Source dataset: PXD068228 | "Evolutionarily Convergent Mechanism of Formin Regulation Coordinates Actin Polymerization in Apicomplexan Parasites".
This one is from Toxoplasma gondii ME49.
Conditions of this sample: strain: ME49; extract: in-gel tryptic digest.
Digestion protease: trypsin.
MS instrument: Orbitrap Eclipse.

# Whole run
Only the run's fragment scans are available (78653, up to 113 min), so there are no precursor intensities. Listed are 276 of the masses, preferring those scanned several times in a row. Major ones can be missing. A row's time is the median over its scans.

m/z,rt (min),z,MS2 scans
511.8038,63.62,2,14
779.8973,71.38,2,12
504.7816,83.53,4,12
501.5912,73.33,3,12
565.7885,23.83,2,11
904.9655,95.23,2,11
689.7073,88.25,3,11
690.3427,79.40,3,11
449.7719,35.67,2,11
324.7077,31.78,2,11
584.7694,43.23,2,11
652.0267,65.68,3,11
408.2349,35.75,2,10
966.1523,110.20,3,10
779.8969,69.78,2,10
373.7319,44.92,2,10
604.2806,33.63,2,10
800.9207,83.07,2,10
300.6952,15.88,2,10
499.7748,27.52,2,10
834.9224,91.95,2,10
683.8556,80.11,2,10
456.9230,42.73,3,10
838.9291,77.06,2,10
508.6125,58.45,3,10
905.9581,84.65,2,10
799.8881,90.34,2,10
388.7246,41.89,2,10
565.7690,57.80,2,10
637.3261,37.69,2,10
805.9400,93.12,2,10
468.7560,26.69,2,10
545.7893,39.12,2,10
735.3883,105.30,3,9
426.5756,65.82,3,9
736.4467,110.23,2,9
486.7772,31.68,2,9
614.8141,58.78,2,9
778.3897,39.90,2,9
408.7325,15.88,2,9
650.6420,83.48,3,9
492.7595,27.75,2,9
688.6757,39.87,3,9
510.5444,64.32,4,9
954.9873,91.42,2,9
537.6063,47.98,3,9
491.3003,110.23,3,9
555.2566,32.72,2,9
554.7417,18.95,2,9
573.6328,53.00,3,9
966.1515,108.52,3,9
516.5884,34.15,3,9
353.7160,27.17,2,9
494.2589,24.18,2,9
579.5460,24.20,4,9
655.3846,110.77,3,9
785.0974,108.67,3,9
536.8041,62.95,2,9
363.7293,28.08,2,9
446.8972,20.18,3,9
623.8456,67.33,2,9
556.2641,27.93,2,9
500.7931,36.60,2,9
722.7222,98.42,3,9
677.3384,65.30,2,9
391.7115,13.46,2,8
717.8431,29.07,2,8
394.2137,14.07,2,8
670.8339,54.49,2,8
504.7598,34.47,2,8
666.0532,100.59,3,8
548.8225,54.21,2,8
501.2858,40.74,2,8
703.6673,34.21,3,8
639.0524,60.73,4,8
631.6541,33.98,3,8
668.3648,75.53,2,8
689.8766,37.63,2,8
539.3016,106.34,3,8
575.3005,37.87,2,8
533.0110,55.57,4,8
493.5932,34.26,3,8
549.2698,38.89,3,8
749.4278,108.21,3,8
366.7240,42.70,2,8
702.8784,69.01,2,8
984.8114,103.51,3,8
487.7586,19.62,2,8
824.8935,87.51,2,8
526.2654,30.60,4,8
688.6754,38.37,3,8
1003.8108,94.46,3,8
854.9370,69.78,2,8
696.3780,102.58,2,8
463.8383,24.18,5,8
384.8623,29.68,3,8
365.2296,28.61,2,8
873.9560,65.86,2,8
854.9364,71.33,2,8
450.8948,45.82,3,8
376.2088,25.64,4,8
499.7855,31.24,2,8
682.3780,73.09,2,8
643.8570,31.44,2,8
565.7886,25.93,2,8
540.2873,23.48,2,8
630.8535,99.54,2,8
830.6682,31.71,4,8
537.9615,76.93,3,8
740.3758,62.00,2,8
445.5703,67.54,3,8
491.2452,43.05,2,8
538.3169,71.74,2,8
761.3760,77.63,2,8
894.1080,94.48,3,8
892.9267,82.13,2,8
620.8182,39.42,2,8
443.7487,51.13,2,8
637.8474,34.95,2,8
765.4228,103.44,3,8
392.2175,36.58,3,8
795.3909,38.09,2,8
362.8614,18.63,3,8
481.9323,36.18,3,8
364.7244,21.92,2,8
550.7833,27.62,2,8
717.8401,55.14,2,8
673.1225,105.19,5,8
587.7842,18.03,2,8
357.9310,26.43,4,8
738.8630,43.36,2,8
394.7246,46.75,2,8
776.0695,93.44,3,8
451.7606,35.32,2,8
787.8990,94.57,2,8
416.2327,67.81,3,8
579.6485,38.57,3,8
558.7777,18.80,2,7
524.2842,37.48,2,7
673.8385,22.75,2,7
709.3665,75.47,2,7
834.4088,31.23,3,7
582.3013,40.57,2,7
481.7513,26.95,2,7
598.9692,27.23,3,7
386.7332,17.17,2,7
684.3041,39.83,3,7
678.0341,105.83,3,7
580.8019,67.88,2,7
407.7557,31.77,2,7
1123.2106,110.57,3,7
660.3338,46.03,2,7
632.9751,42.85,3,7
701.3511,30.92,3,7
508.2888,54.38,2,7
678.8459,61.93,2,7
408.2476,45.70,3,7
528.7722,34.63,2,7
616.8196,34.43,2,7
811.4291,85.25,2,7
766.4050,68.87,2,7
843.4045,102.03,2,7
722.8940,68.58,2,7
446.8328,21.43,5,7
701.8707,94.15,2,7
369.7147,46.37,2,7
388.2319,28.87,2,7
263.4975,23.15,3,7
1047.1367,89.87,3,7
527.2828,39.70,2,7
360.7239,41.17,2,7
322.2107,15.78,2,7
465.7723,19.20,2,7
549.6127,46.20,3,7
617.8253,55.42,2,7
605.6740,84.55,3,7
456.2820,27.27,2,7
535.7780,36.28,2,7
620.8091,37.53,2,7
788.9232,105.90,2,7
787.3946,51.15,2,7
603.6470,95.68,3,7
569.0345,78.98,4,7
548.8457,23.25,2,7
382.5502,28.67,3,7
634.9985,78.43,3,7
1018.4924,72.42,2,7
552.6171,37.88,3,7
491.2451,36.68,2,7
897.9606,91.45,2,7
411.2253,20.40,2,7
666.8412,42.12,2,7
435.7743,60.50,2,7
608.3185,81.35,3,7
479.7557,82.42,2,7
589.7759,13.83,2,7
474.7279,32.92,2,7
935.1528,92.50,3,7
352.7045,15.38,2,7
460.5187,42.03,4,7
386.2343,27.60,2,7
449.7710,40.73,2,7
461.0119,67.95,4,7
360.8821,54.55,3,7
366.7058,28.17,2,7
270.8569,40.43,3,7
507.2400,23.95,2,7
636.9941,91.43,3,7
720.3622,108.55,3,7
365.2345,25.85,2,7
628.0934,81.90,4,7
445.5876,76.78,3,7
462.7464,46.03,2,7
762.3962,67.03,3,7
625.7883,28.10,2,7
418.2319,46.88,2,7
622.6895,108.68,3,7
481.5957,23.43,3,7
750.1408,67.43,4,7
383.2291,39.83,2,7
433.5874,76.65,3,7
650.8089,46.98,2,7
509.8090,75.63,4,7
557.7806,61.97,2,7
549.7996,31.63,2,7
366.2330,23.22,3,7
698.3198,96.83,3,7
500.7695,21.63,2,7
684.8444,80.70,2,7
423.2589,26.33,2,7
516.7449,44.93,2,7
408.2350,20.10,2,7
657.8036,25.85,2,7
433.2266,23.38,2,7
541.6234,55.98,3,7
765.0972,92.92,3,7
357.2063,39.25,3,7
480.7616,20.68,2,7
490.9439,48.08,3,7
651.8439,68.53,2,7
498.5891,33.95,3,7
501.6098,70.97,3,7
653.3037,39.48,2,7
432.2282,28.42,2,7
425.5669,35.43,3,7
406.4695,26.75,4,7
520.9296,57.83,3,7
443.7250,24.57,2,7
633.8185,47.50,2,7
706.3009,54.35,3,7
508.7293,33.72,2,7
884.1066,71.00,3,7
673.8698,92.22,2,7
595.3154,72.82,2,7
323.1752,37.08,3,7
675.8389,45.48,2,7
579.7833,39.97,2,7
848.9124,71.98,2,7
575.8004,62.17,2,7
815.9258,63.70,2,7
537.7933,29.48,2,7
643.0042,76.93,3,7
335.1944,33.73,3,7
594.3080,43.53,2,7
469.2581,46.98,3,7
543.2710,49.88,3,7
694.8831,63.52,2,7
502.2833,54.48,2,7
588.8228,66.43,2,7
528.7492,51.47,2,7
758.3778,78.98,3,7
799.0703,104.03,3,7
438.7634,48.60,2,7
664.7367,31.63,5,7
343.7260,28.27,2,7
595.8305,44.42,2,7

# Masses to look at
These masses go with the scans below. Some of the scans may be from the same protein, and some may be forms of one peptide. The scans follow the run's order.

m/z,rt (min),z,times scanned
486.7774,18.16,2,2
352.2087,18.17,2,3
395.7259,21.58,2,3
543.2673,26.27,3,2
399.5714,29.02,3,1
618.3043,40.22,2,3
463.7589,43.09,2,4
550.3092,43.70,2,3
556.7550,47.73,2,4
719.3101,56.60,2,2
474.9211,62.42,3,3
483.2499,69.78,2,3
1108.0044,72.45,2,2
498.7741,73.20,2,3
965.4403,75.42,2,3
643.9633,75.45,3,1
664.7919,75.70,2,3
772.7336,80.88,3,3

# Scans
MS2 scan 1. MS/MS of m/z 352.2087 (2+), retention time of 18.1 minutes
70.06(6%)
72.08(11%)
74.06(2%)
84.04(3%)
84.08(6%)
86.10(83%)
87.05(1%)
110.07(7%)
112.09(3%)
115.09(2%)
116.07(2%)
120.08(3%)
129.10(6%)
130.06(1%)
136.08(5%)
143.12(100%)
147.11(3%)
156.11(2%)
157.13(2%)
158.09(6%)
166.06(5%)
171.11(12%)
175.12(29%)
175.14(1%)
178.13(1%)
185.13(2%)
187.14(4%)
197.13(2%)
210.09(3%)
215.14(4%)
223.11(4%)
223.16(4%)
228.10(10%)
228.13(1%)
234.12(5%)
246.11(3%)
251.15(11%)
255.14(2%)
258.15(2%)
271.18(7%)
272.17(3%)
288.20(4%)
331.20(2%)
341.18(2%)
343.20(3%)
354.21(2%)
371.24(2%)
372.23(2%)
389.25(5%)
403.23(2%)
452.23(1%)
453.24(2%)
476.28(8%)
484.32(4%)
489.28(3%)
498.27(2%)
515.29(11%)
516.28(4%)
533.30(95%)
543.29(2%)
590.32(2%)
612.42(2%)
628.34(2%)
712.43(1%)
Top hit: GLGSTLR (0.99)
Fragment matches:
74.06,immonium T
86.10,immonium L/I
112.09,immonium R-NH3
143.12,a2
158.09,y1-NH3
171.11,b2
175.12,y1
187.14,internal-TL-CO
197.13,internal-TL-H2O
215.14,internal-TL
228.10,internal-GST-H2O
228.13,b3
246.11,internal-GST
258.15,y5-H2O^2
271.18,y2-NH3
288.20,y2
343.20,p-H2O^2
371.24,y3-H2O
372.23,y3-NH3
389.25,y3
476.28,y4
515.29,y5-H2O
516.28,y5-NH3
533.30,y5

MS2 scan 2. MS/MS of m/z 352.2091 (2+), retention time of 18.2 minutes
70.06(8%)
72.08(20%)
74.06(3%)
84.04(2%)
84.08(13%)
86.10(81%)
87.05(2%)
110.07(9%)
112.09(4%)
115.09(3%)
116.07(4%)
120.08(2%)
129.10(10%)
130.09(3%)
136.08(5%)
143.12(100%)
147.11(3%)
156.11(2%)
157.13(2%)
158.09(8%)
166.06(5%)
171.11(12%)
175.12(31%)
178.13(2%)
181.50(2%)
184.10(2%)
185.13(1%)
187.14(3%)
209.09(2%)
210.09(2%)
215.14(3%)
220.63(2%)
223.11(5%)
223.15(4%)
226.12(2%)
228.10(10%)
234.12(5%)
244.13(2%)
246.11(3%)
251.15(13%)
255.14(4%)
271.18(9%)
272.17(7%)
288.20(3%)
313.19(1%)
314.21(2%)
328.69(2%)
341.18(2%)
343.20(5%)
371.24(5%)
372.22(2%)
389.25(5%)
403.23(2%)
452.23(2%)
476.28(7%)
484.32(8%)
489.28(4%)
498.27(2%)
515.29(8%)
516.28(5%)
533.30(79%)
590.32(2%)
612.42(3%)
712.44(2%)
Same precursor as scan 1 and at about the same time. The peaks in common include that scan's b2, y1, y2, y3, y4 and y5.
Top hit: GLGSTLR (0.99)
Fragment matches:
74.06,immonium T
86.10,immonium L/I
112.09,immonium R-NH3
143.12,a2
158.09,y1-NH3
171.11,b2
175.12,y1
187.14,internal-TL-CO
215.14,internal-TL
228.10,internal-GST-H2O
246.11,internal-GST
271.18,y2-NH3
288.20,y2
343.20,p-H2O^2
371.24,y3-H2O
372.22,y3-NH3
389.25,y3
476.28,y4
515.29,y5-H2O
516.28,y5-NH3
533.30,y5

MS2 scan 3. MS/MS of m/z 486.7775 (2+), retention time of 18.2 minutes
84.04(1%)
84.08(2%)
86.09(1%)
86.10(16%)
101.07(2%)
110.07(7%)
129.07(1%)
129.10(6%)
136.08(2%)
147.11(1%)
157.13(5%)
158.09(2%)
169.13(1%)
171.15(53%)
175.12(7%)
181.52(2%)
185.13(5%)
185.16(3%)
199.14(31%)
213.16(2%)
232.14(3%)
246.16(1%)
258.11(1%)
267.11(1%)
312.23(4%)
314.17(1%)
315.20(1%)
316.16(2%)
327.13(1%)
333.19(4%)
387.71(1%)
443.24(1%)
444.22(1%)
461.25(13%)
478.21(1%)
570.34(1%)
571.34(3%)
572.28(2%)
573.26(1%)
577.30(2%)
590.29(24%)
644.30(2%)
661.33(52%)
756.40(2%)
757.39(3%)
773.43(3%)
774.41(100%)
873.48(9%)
Top hit: VVLAEQSAR (0.99)
Fragment matches:
84.04,immonium E-H2O
86.10,immonium L/I
101.07,immonium Q
157.13,internal-LA-CO
158.09,y1-NH3
171.15,a2
175.12,y1
185.13,internal-LA
185.16,internal-VL-CO
199.14,b2
213.16,internal-VL
246.16,y2
312.23,b3
314.17,internal-LAE
316.16,y3-NH3
333.19,y3
387.71,y7^2
443.24,y4-H2O
444.22,y4-NH3
461.25,y4
572.28,y5-H2O
573.26,y5-NH3
590.29,y5
644.30,y6-NH3
661.33,y6
756.40,y7-H2O
757.39,y7-NH3
774.41,y7
873.48,y8

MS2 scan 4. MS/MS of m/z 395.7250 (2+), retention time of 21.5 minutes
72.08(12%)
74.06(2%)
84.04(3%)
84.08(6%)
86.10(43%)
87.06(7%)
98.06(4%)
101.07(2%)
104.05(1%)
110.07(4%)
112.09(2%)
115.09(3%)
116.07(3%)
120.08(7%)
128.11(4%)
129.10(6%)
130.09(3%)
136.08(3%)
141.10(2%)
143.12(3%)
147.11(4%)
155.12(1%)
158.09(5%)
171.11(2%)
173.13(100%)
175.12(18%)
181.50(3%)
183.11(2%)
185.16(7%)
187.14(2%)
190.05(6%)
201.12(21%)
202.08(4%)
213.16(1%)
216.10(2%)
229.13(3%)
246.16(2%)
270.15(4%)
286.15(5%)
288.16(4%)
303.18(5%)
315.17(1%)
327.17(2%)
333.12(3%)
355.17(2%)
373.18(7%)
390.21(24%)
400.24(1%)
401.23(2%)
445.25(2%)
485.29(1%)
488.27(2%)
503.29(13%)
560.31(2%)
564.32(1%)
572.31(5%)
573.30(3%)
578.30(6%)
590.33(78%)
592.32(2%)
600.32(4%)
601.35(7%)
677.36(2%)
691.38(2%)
Top hit: SLSLSGAR (0.99)
Fragment matches:
86.10,immonium L/I
112.09,immonium R-NH3
158.09,y1-NH3
173.13,a2
175.12,y1
183.11,b2-H2O
201.12,b2
216.10,internal-SGA
229.13,y2-NH3
246.16,y2
270.15,b3-H2O
286.15,y3-NH3
288.16,b3
303.18,y3
373.18,y4-NH3
390.21,y4
485.29,y5-H2O
488.27,b5
503.29,y5
572.31,y6-H2O
573.30,y6-NH3
590.33,y6

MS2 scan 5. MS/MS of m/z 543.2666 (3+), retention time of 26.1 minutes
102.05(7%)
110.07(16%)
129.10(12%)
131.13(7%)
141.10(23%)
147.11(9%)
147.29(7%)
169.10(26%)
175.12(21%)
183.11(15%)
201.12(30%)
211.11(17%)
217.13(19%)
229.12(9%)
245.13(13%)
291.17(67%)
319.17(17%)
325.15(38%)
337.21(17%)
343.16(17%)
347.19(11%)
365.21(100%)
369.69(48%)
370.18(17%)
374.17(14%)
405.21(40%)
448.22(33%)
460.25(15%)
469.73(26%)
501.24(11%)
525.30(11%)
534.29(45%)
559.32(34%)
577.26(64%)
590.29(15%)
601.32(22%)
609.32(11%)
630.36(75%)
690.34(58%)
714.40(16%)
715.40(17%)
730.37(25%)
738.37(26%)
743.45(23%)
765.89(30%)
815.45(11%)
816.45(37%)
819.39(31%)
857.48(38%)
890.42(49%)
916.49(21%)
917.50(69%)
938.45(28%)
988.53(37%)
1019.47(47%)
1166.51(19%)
Top hit: RAHPFEAELEEGSR (0.99)
Fragment matches:
102.05,immonium E
110.07,immonium H
175.12,y1
245.13,y2-NH3
319.17,y3
337.21,a3
347.19,b3-H2O
365.21,b3
369.69,b6^2
374.17,internal-PFE
405.21,b7^2
448.22,y4
469.73,b8^2
577.26,y5
609.32,b5
690.34,y6
738.37,b6
819.39,y7
890.42,y8
938.45,b8
1019.47,y9

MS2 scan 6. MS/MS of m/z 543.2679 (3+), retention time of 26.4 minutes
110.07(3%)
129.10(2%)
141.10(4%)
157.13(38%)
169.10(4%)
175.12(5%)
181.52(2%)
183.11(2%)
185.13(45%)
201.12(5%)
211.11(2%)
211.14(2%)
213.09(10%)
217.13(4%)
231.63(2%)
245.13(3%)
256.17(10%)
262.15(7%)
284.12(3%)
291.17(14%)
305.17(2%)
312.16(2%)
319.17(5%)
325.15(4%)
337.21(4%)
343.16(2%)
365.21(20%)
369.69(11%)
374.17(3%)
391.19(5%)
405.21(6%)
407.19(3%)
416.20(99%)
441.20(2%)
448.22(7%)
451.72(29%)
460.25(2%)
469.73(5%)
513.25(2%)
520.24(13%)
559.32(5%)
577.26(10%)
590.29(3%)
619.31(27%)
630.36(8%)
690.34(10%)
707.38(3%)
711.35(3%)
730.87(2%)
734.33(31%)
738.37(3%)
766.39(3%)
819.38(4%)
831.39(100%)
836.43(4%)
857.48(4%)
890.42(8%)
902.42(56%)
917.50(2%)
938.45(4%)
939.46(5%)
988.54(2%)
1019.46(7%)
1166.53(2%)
The same precursor as scan 5 and at about the same time. Recurring here: scan 5's y1, y3, y4, y5, y6, y7, y8 and y9.
Top hit: RAHPFEAELEEGSR (0.99)
Fragment matches:
110.07,immonium H
175.12,y1
231.63,b4^2
262.15,y2
305.17,b5^2
319.17,y3
337.21,a3
365.21,b3
369.69,b6^2
405.21,b7^2
448.22,y4
469.73,b8^2
577.26,y5
690.34,y6
738.37,b6
819.38,y7
890.42,y8
938.45,b8
1019.46,y9
1166.53,y10
Likely co-fragmented peptide: AIAPDVEESR, charge 2, m/z 543.78; its peaks: b2 185.13, b3 256.17, y3 391.19, y4 520.24, y5 619.31, y6 734.33, y7 831.39, y8 902.42

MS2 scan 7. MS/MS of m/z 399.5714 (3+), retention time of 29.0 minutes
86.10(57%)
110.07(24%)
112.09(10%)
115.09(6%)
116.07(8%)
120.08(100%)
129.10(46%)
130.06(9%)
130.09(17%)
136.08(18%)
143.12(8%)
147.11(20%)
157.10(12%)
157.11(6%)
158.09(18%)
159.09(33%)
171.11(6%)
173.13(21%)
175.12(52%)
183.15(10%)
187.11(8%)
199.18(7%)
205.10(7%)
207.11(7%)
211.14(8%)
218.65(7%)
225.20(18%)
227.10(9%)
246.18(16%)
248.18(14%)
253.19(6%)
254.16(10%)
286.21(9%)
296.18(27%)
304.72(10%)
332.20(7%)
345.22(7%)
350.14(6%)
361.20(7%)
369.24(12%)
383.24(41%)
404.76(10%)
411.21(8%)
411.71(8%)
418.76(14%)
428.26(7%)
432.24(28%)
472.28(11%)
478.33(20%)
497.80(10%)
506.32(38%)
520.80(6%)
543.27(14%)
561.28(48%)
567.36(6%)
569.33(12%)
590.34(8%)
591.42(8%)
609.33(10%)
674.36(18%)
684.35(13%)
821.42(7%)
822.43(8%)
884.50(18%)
Top hit: RRPLIEAWR (0.99)
Fragment matches:
86.10,immonium L/I
112.09,immonium R-NH3
157.11,b2^2
158.09,y1-NH3
159.09,immonium W
175.12,y1
183.15,internal-PL-CO
211.14,internal-PL
254.16,internal-RP
296.18,b2-NH3
361.20,y2
383.24,b6^2
418.76,b7^2
432.24,y3
506.32,b4-NH3
520.80,y8^2
543.27,y4-H2O
561.28,y4
674.36,y5
884.50,y7

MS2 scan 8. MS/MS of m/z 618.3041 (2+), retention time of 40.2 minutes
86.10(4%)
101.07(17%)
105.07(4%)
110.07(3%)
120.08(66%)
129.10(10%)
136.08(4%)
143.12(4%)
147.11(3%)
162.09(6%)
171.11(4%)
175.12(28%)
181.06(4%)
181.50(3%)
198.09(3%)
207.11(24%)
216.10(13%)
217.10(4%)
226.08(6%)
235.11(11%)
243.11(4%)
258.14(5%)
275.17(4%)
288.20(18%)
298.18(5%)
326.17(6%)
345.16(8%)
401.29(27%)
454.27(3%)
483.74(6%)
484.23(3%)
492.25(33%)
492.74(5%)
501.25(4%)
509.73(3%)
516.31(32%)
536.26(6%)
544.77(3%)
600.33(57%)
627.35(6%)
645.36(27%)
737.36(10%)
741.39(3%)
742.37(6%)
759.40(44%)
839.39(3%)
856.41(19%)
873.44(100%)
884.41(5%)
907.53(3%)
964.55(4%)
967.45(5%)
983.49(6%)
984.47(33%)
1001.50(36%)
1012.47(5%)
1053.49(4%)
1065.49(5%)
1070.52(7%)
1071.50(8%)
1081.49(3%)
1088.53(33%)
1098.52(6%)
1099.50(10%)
Top hit: FSQNNEDLLR (0.99)
Fragment matches:
86.10,immonium L/I
101.07,immonium Q
120.08,immonium F
175.12,y1
198.09,internal-SQ-H2O
207.11,a2
216.10,internal-SQ
217.10,b2-H2O
235.11,b2
243.11,internal-QN
288.20,y2
345.16,b3-H2O
401.29,y3
492.25,y8-H2O^2
492.74,y8-NH3^2
501.25,y8^2
516.31,y4
536.26,y9-NH3^2
544.77,y9^2
627.35,y5-H2O
645.36,y5
741.39,y6-H2O
742.37,y6-NH3
759.40,y6
856.41,y7-NH3
873.44,y7
983.49,y8-H2O
984.47,y8-NH3
1001.50,y8
1070.52,y9-H2O
1071.50,y9-NH3
1088.53,y9

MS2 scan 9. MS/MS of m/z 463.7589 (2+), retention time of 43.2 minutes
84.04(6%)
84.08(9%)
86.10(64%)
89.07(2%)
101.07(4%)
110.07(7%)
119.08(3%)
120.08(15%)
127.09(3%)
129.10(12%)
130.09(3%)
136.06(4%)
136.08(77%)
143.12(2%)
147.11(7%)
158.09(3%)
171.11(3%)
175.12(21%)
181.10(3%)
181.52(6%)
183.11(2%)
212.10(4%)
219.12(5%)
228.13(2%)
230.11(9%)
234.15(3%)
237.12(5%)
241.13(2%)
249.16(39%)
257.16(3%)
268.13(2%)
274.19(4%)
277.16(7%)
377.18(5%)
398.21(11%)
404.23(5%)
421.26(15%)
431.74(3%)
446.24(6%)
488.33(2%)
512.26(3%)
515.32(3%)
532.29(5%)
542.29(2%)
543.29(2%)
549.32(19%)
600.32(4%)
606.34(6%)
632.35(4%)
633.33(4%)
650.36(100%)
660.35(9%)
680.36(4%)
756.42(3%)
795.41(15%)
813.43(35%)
Top hit: LYTQFVR (0.99)
Fragment matches:
84.04,immonium Q-NH3
86.10,immonium L/I
101.07,immonium Q
120.08,immonium F
136.08,immonium Y
158.09,y1-NH3
175.12,y1
212.10,internal-TQ-H2O
230.11,internal-TQ
249.16,a2
257.16,y2-NH3
274.19,y2
277.16,b2
377.18,internal-TQF
398.21,y6-H2O^2
404.23,y3-NH3
421.26,y3
532.29,y4-NH3
549.32,y4
632.35,y5-H2O
633.33,y5-NH3
650.36,y5
795.41,y6-H2O
813.43,y6

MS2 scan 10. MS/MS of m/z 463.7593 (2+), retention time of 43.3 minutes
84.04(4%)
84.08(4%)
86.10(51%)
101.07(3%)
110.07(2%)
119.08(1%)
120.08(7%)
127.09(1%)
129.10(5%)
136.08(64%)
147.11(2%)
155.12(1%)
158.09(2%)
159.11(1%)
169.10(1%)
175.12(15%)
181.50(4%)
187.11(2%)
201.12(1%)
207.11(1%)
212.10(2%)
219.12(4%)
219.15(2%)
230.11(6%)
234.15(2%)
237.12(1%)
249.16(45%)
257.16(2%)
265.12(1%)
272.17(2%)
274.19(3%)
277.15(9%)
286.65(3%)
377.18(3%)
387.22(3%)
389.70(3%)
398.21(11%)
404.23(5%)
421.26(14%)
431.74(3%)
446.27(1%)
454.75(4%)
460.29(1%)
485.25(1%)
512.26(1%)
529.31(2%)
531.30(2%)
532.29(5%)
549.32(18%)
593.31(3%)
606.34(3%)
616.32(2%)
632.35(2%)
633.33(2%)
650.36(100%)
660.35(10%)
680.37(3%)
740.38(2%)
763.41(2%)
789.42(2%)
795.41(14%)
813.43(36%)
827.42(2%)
The same precursor as scan 9 and at about the same time. Shared peaks include that scan's b2, y1, y2, y3, y4, y5 and y6.
Top hit: LYTQFVR (0.99)
Fragment matches:
84.04,immonium Q-NH3
86.10,immonium L/I
101.07,immonium Q
120.08,immonium F
136.08,immonium Y
158.09,y1-NH3
175.12,y1
212.10,internal-TQ-H2O
230.11,internal-TQ
237.12,internal-YT-CO
249.16,a2
257.16,y2-NH3
265.12,internal-YT
274.19,y2
277.15,b2
377.18,internal-TQF
398.21,y6-H2O^2
404.23,y3-NH3
421.26,y3
454.75,p-H2O^2
531.30,y4-H2O
532.29,y4-NH3
549.32,y4
632.35,y5-H2O
633.33,y5-NH3
650.36,y5
795.41,y6-H2O
813.43,y6

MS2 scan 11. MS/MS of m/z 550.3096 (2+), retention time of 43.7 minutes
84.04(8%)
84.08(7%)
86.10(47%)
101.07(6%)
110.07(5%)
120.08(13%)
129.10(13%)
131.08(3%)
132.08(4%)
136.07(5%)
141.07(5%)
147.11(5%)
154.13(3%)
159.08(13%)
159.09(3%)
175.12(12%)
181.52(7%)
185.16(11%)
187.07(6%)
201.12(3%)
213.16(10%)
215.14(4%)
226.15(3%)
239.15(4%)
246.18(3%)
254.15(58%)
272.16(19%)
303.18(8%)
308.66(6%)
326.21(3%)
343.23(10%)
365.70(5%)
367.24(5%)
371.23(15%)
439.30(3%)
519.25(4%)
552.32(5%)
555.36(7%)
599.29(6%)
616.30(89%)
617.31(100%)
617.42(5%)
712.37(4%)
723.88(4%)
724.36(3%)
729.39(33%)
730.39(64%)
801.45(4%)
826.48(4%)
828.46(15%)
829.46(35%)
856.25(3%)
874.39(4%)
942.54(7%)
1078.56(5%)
Top hit: GTLVLPSEGAR (0.99)
Fragment matches:
84.04,immonium E-H2O
86.10,immonium L/I
131.08,a2
141.07,b2-H2O
159.08,b2
175.12,y1
185.16,internal-LV-CO
187.07,internal-EG
213.16,internal-LV
215.14,internal-TL
254.15,b3-H2O
272.16,b3
303.18,y3
308.66,y6^2
343.23,a4
371.23,b4
519.25,y5
616.30,y6
729.39,y7
828.46,y8

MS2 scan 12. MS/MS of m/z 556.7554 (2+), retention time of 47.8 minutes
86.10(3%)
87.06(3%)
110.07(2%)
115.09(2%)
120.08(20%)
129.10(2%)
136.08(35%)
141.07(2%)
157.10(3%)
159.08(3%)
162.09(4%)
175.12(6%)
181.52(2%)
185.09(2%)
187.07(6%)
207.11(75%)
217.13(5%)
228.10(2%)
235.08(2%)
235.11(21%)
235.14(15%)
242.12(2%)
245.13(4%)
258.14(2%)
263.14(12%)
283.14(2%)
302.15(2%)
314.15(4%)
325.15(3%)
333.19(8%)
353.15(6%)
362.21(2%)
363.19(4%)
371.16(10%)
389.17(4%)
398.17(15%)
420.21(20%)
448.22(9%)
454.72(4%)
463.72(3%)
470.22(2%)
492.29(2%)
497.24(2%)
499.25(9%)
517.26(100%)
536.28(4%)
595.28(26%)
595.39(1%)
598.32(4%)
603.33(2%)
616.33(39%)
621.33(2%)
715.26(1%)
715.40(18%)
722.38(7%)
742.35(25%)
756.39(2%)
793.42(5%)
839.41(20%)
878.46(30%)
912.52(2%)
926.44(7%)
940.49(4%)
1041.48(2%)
Top hit: ADSPFFDSAR (0.99)
Fragment matches:
120.08,immonium F
159.08,a2
175.12,y1
187.07,b2
333.19,y3
353.15,b4-H2O
371.16,b4
420.21,y7^2
448.22,y4
454.72,y8-H2O^2
463.72,y8^2
595.28,y5
742.35,y6
839.41,y7
926.44,y8
1041.48,y9

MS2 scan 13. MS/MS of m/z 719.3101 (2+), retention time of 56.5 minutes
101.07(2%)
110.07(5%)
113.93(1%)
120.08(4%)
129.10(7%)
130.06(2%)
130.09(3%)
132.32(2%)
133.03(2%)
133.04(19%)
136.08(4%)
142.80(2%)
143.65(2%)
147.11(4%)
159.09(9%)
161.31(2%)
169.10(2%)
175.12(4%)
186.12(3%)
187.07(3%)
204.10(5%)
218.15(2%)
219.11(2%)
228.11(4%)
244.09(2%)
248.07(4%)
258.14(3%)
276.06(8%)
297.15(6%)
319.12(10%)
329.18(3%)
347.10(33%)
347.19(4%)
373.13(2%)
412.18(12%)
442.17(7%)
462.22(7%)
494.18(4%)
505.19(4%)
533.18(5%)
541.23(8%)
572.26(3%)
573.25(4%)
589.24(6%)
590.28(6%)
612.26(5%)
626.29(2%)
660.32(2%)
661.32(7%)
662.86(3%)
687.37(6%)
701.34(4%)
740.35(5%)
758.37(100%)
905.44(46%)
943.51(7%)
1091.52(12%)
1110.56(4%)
Top hit: ADC[Carbamidomethyl]WFPAQDEAK (0.99)
Fragment matches:
101.07,immonium Q
120.08,immonium F
129.10,y1-H2O
130.09,y1-NH3
133.04,immonium C(cam)
147.11,y1
159.09,immonium W
169.10,internal-PA
187.07,b2
218.15,y2
244.09,internal-QD
248.07,internal-DC[Carbamidomethyl]-CO
276.06,internal-DC[Carbamidomethyl]
297.15,internal-PAQ
329.18,y3-H2O
347.10,b3
347.19,y3
373.13,internal-QDE
412.18,internal-PAQD
462.22,y4
505.19,a4
533.18,b4
541.23,internal-PAQDE
572.26,y5-H2O
573.25,y5-NH3
590.28,y5
612.26,internal-PAQDEA
626.29,y10^2
661.32,y6
740.35,y7-H2O
758.37,y7
905.44,y8
1091.52,y9

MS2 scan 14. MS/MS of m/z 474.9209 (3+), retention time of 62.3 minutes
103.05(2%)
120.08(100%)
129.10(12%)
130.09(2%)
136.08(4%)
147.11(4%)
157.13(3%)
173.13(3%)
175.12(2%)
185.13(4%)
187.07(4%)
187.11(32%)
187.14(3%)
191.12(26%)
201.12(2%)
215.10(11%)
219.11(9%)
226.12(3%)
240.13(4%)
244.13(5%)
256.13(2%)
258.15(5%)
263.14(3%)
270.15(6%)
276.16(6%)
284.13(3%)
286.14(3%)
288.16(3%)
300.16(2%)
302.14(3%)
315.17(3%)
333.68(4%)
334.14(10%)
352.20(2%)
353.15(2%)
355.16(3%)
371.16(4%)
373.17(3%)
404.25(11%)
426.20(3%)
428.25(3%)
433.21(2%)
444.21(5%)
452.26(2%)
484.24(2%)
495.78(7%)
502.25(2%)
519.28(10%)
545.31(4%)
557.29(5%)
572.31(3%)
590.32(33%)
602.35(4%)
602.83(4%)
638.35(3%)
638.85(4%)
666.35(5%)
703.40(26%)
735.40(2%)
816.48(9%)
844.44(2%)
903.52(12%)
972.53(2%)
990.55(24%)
Top hit: FADVSSLLADKEK (0.99)
Fragment matches:
120.08,immonium F
129.10,y1-H2O
130.09,y1-NH3
147.11,y1
157.13,internal-LA-CO
173.13,internal-SL-CO
185.13,internal-LA
187.07,internal-AD
187.11,internal-VS
191.12,a2
201.12,internal-SL
215.10,internal-DV
219.11,b2
244.13,internal-DK
258.15,y2-H2O
270.15,internal-SSL-H2O
276.16,y2
284.13,internal-DVS-H2O
286.14,internal-ADV
288.16,internal-SSL
300.16,internal-LAD
302.14,internal-DVS
315.17,internal-ADK
334.14,b3
352.20,y6^2
355.16,internal-DKE-H2O
373.17,internal-DKE
404.25,y3
428.25,internal-LADK
433.21,b4
444.21,internal-ADKE
452.26,y8^2
495.78,y9^2
502.25,y4-NH3
519.28,y4
545.31,y10^2
572.31,y5-H2O
590.32,y5
602.83,y11^2
638.35,y12^2
638.85,y12^2 M+1
703.40,y6
816.48,y7
903.52,y8
972.53,y9-H2O
990.55,y9

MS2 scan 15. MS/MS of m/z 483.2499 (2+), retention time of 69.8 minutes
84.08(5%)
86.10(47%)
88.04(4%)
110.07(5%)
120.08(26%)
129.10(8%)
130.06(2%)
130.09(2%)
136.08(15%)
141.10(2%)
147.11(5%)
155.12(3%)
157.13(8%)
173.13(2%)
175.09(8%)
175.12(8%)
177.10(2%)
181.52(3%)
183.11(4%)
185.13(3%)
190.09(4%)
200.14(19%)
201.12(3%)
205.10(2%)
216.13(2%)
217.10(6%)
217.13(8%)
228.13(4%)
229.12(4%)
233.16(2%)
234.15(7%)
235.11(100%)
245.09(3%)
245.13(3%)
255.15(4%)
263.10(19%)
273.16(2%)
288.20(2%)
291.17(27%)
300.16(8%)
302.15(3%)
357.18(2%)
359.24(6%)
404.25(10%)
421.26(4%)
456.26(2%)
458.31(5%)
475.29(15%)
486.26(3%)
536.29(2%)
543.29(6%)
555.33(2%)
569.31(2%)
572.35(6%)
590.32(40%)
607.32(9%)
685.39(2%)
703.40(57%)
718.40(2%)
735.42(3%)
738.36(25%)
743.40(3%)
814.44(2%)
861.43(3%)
Top hit: DFLDAIGSK (0.99)
Fragment matches:
84.08,immonium K-NH3
86.10,immonium L/I
88.04,a1
120.08,immonium F
129.10,y1-H2O
130.09,y1-NH3
147.11,y1
157.13,internal-AI-CO
185.13,internal-AI
201.12,internal-LD-CO
216.13,y2-H2O
229.12,internal-LD
234.15,y2
235.11,a2
245.09,b2-H2O
263.10,b2
273.16,y3-H2O
291.17,y3
300.16,internal-LDA
357.18,internal-DAIG
404.25,y4
475.29,y5
590.32,y6
685.39,y7-H2O
703.40,y7
Likely co-fragmented peptide: NIMADVFR, charge 2, m/z 483.25; its peaks: y1 175.12, b2 228.13, y3 421.26, y4 536.29, y5 607.32, y6 738.36

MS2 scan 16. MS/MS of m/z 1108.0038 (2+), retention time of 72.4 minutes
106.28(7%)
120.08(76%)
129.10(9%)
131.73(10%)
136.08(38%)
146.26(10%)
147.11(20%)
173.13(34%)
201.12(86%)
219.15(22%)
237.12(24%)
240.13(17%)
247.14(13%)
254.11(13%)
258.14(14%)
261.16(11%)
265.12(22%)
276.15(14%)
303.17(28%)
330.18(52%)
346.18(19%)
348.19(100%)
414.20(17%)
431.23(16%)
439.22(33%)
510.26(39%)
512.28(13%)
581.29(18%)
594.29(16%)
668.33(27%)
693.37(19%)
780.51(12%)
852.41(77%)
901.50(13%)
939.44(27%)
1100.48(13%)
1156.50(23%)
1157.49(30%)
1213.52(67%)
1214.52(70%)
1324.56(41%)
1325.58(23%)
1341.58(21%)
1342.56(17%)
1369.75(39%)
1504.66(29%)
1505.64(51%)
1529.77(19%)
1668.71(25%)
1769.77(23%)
Top hit: SLFVTYYQGGC[Carbamidomethyl]SPSSAAYEK (0.99)
Fragment matches:
120.08,immonium F
129.10,y1-H2O
136.08,immonium Y
147.11,y1
173.13,a2
201.12,b2
219.15,internal-FV-CO
237.12,internal-TY-CO
247.14,internal-FV
258.14,y2-H2O
261.16,internal-LF
265.12,internal-TY
276.15,y2
330.18,b3-H2O
348.19,b3
414.20,internal-PSSAA
439.22,y3
510.26,y4
581.29,y5
668.33,y6
693.37,b6-H2O
852.41,y8
939.44,y9
1156.50,y11
1213.52,y12
1214.52,y12 M+1
1324.56,y13-NH3
1341.58,y13
1504.66,y14

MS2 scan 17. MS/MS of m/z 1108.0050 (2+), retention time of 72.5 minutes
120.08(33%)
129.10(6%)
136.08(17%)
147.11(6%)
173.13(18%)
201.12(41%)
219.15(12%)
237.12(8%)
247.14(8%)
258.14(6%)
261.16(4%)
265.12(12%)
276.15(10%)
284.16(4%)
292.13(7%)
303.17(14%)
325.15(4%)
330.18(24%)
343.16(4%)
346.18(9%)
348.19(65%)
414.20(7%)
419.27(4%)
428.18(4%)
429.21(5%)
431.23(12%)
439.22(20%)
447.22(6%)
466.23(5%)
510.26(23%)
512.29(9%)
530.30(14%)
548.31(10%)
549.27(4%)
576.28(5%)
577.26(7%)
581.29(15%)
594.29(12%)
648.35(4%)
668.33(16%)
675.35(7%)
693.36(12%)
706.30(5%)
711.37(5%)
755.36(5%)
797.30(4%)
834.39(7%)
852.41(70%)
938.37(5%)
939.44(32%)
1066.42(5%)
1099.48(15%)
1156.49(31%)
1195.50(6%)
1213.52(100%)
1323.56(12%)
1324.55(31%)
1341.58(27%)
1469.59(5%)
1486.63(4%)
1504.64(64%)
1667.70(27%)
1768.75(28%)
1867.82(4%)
The same precursor as scan 16 and at about the same time. The peaks in common include that scan's y5, y6, y8, y9, y11, y12, y13 and y14.
Top hit: SLFVTYYQGGC[Carbamidomethyl]SPSSAAYEK (0.99)
Fragment matches:
120.08,immonium F
129.10,y1-H2O
136.08,immonium Y
147.11,y1
173.13,a2
201.12,b2
219.15,internal-FV-CO
237.12,internal-TY-CO
247.14,internal-FV
258.14,y2-H2O
261.16,internal-LF
265.12,internal-TY
276.15,y2
292.13,internal-YQ
330.18,b3-H2O
343.16,internal-PSSA
348.19,b3
414.20,internal-PSSAA
428.18,internal-TYY
439.22,y3
510.26,y4
530.30,b5-H2O
548.31,b5
581.29,y5
668.33,y6
693.36,b6-H2O
711.37,b6
755.36,y7
834.39,y8-H2O
852.41,y8
939.44,y9
1099.48,y10
1156.49,y11
1195.50,y12-H2O
1213.52,y12
1323.56,y13-H2O
1324.55,y13-NH3
1341.58,y13
1486.63,y14-H2O
1504.64,y14
1667.70,y15
1768.75,y16
1867.82,y17

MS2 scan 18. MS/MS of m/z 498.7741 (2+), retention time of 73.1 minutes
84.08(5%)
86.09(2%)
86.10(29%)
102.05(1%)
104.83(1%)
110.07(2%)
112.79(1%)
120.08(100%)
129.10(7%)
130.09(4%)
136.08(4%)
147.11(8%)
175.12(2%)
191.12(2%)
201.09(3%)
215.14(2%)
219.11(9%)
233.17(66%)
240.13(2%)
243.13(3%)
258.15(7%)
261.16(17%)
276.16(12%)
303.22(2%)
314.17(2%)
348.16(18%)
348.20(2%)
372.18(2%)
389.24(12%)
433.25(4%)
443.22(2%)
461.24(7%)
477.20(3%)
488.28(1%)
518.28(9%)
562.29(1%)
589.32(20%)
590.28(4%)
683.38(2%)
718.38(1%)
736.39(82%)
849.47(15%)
Top hit: FLFAEIEK (0.99)
Fragment matches:
84.08,immonium K-NH3
86.10,immonium L/I
102.05,immonium E
120.08,immonium F
129.10,y1-H2O
130.09,y1-NH3
147.11,y1
191.12,internal-FA-CO
201.09,internal-AE
215.14,internal-EI-CO
219.11,internal-FA
233.17,a2
243.13,internal-EI
258.15,y2-H2O
261.16,b2
276.16,y2
314.17,internal-AEI
348.16,internal-FAE
372.18,internal-EIE
389.24,y3
443.22,internal-AEIE
461.24,internal-LFAE
518.28,y4
589.32,y5
718.38,y6-H2O
736.39,y6
849.47,y7

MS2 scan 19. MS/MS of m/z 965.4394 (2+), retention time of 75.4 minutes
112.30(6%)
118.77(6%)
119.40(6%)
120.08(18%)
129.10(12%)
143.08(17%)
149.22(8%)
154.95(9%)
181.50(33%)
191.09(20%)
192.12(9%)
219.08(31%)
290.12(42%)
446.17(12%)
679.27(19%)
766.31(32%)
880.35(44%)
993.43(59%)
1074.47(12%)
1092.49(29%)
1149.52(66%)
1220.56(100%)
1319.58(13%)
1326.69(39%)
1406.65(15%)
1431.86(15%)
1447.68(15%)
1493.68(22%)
Top hit: SMAFSSVAGVINSC[Carbamidomethyl]DQEK (0.99)
Fragment matches:
120.08,immonium F
129.10,y1-H2O
191.09,a2
219.08,b2
290.12,b3
679.27,y5
766.31,y6
880.35,y7
993.43,y8
1092.49,y9
1149.52,y10
1220.56,y11
1406.65,y13

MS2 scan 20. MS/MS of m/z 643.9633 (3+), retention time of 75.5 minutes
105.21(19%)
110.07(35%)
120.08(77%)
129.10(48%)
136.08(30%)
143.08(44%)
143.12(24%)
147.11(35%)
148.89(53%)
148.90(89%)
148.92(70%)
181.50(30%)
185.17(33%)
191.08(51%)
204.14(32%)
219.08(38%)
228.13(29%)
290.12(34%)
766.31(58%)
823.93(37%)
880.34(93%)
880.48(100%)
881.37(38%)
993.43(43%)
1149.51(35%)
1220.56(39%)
Same neutral mass as scan 19, in a different charge state and at about the same time. The peaks in common include that scan's b2, b3, y6, y7, y8, y10 and y11.
Top hit: SMAFSSVAGVINSC[Carbamidomethyl]DQEK (0.90)
Fragment matches:
120.08,immonium F
129.10,y1-H2O
147.11,y1
191.08,a2
219.08,b2
228.13,internal-IN
290.12,b3
766.31,y6
880.34,y7
993.43,y8
1149.51,y10
1220.56,y11

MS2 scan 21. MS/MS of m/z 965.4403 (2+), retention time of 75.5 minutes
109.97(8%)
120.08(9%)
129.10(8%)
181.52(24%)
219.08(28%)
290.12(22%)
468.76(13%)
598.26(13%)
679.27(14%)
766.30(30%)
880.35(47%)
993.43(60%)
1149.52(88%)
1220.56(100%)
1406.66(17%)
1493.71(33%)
Same precursor as scan 19 and at about the same time. Recurring here: scan 19's b3, y5, y6, y7, y8, y10, y11 and y13.
Top hit: SMAFSSVAGVINSC[Carbamidomethyl]DQEK (0.99)
Fragment matches:
120.08,immonium F
129.10,y1-H2O
219.08,b2
290.12,b3
679.27,y5
766.30,y6
880.35,y7
993.43,y8
1149.52,y10
1220.56,y11
1406.66,y13
1493.71,y14

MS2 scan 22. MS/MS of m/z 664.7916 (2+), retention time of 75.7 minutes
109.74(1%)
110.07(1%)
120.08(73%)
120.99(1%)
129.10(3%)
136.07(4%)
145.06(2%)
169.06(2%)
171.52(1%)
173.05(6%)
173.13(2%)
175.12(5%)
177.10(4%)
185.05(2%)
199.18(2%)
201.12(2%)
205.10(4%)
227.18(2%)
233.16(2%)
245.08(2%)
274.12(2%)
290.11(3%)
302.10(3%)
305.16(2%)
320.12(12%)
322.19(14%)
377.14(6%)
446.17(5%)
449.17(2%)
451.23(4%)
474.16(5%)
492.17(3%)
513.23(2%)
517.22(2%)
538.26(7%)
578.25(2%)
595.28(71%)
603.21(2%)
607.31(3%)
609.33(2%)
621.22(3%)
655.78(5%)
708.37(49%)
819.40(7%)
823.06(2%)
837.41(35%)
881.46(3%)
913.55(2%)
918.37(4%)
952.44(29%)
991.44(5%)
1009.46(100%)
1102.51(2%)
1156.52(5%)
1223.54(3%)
Top hit: DGFGDELGSEFR (0.99)
Fragment matches:
120.08,immonium F
145.06,a2
173.05,b2
175.12,y1
177.10,internal-GF-CO
205.10,internal-GF
245.08,internal-DE
305.16,y2-NH3
320.12,b3
322.19,y2
377.14,b4
449.17,internal-FGDE
451.23,y3
474.16,b5-H2O
492.17,b5
538.26,y4
578.25,y5-NH3
595.28,y5
603.21,b6-H2O
621.22,b6
655.78,p-H2O^2
708.37,y6
819.40,y7-H2O
837.41,y7
952.44,y8
991.44,y9-H2O
1009.46,y9
1156.52,y10

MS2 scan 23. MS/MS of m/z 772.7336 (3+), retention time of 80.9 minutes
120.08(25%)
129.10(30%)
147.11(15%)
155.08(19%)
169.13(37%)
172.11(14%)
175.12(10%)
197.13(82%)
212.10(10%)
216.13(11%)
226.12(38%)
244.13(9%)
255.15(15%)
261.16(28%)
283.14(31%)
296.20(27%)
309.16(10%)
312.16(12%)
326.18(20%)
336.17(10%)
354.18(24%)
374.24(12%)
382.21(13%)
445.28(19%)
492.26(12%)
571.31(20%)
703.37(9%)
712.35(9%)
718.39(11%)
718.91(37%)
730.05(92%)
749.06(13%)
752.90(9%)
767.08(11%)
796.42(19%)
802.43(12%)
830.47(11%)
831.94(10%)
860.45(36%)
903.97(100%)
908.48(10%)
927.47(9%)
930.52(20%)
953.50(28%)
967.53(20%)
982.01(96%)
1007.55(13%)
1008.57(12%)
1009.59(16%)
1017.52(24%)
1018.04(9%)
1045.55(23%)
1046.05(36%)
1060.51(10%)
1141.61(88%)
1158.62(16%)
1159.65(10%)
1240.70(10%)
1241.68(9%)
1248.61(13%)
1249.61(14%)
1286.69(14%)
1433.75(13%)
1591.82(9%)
Top hit: AGPGAGVSGASAFQLDKVEEALNK (0.99)
Fragment matches:
120.08,immonium F
129.10,y1-H2O
147.11,y1
155.08,internal-GP
212.10,internal-GPG
226.12,b3
244.13,y2-NH3
255.15,a4
261.16,y2
283.14,b4
326.18,a5
336.17,b5-H2O
354.18,b5
374.24,y3
382.21,internal-PGAGV
445.28,y4
492.26,b7-H2O
571.31,y10-NH3^2
703.37,y6
730.05,y22^3
749.06,y23^3
752.90,y13^2
796.42,y14^2
802.43,y7
831.94,y15^2
860.45,y16^2
903.97,y17^2
927.47,b20-H2O^2
930.52,y8
953.50,y18^2
982.01,y19^2
1017.52,y20^2
1045.55,y9
1046.05,y21^2
1141.61,y10-NH3
1158.62,y10
1286.69,y11
1433.75,y12
1591.82,y14

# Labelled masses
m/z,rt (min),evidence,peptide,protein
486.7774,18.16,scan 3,VVLAEQSAR,"Vacuolar proton translocating ATPase subunit, putative (S8F3H5)"
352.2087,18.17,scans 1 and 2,GLGSTLR,"Vacuolar proton translocating ATPase subunit, putative (S8F3H5)"
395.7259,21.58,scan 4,SLSLSGAR,"Vacuolar proton translocating ATPase subunit, putative (S8F3H5)"
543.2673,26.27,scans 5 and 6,RAHPFEAELEEGSR,"Vacuolar proton translocating ATPase subunit, putative (S8F3H5)"
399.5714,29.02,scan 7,RRPLIEAWR,"Vacuolar proton translocating ATPase subunit, putative (S8F3H5)"
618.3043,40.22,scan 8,FSQNNEDLLR,"Vacuolar proton translocating ATPase subunit, putative (S8F3H5)"
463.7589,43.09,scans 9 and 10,LYTQFVR,"Vacuolar proton translocating ATPase subunit, putative (S8F3H5)"
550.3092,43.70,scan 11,GTLVLPSEGAR,"Vacuolar proton translocating ATPase subunit, putative (S8F3H5)"
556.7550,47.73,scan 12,ADSPFFDSAR,"Vacuolar proton translocating ATPase subunit, putative (S8F3H5)"
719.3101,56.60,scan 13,ADC[Carbamidomethyl]WFPAQDEAK,"Vacuolar proton translocating ATPase subunit, putative (S8F3H5)"
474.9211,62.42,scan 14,FADVSSLLADKEK,"Vacuolar proton translocating ATPase subunit, putative (S8F3H5)"
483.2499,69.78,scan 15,DFLDAIGSK,"Vacuolar proton translocating ATPase subunit, putative (S8F3H5)"
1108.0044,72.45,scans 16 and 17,SLFVTYYQGGC[Carbamidomethyl]SPSSAAYEK,"Vacuolar proton translocating ATPase subunit, putative (S8F3H5)"
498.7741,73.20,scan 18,FLFAEIEK,"Vacuolar proton translocating ATPase subunit, putative (S8F3H5)"
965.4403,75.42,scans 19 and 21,SMAFSSVAGVINSC[Carbamidomethyl]DQEK,"Vacuolar proton translocating ATPase subunit, putative (S8F3H5)"
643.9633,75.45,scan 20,SMAFSSVAGVINSC[Carbamidomethyl]DQEK,"Vacuolar proton translocating ATPase subunit, putative (S8F3H5)"
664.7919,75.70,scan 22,DGFGDELGSEFR,"Vacuolar proton translocating ATPase subunit, putative (S8F3H5)"
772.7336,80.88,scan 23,AGPGAGVSGASAFQLDKVEEALNK,"Vacuolar proton translocating ATPase subunit, putative (S8F3H5)"

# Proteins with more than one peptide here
- Scans 1, 2, 3, 4, 5, 6, 7, 8, 9, 10, 11, 12, 13, 14, 15, 16, 17, 18, 19, 20, 21, 22 and 23: 17 peptides of Vacuolar proton translocating ATPase subunit, putative (TGME49_290720, S8F3H5). These scans cover residues 12-31, 64-71, 108-115, 119-132, 153-203, 284-320, 357-376, 402-414, 444-452, 477-488 and 491-499 of its 1066 residues.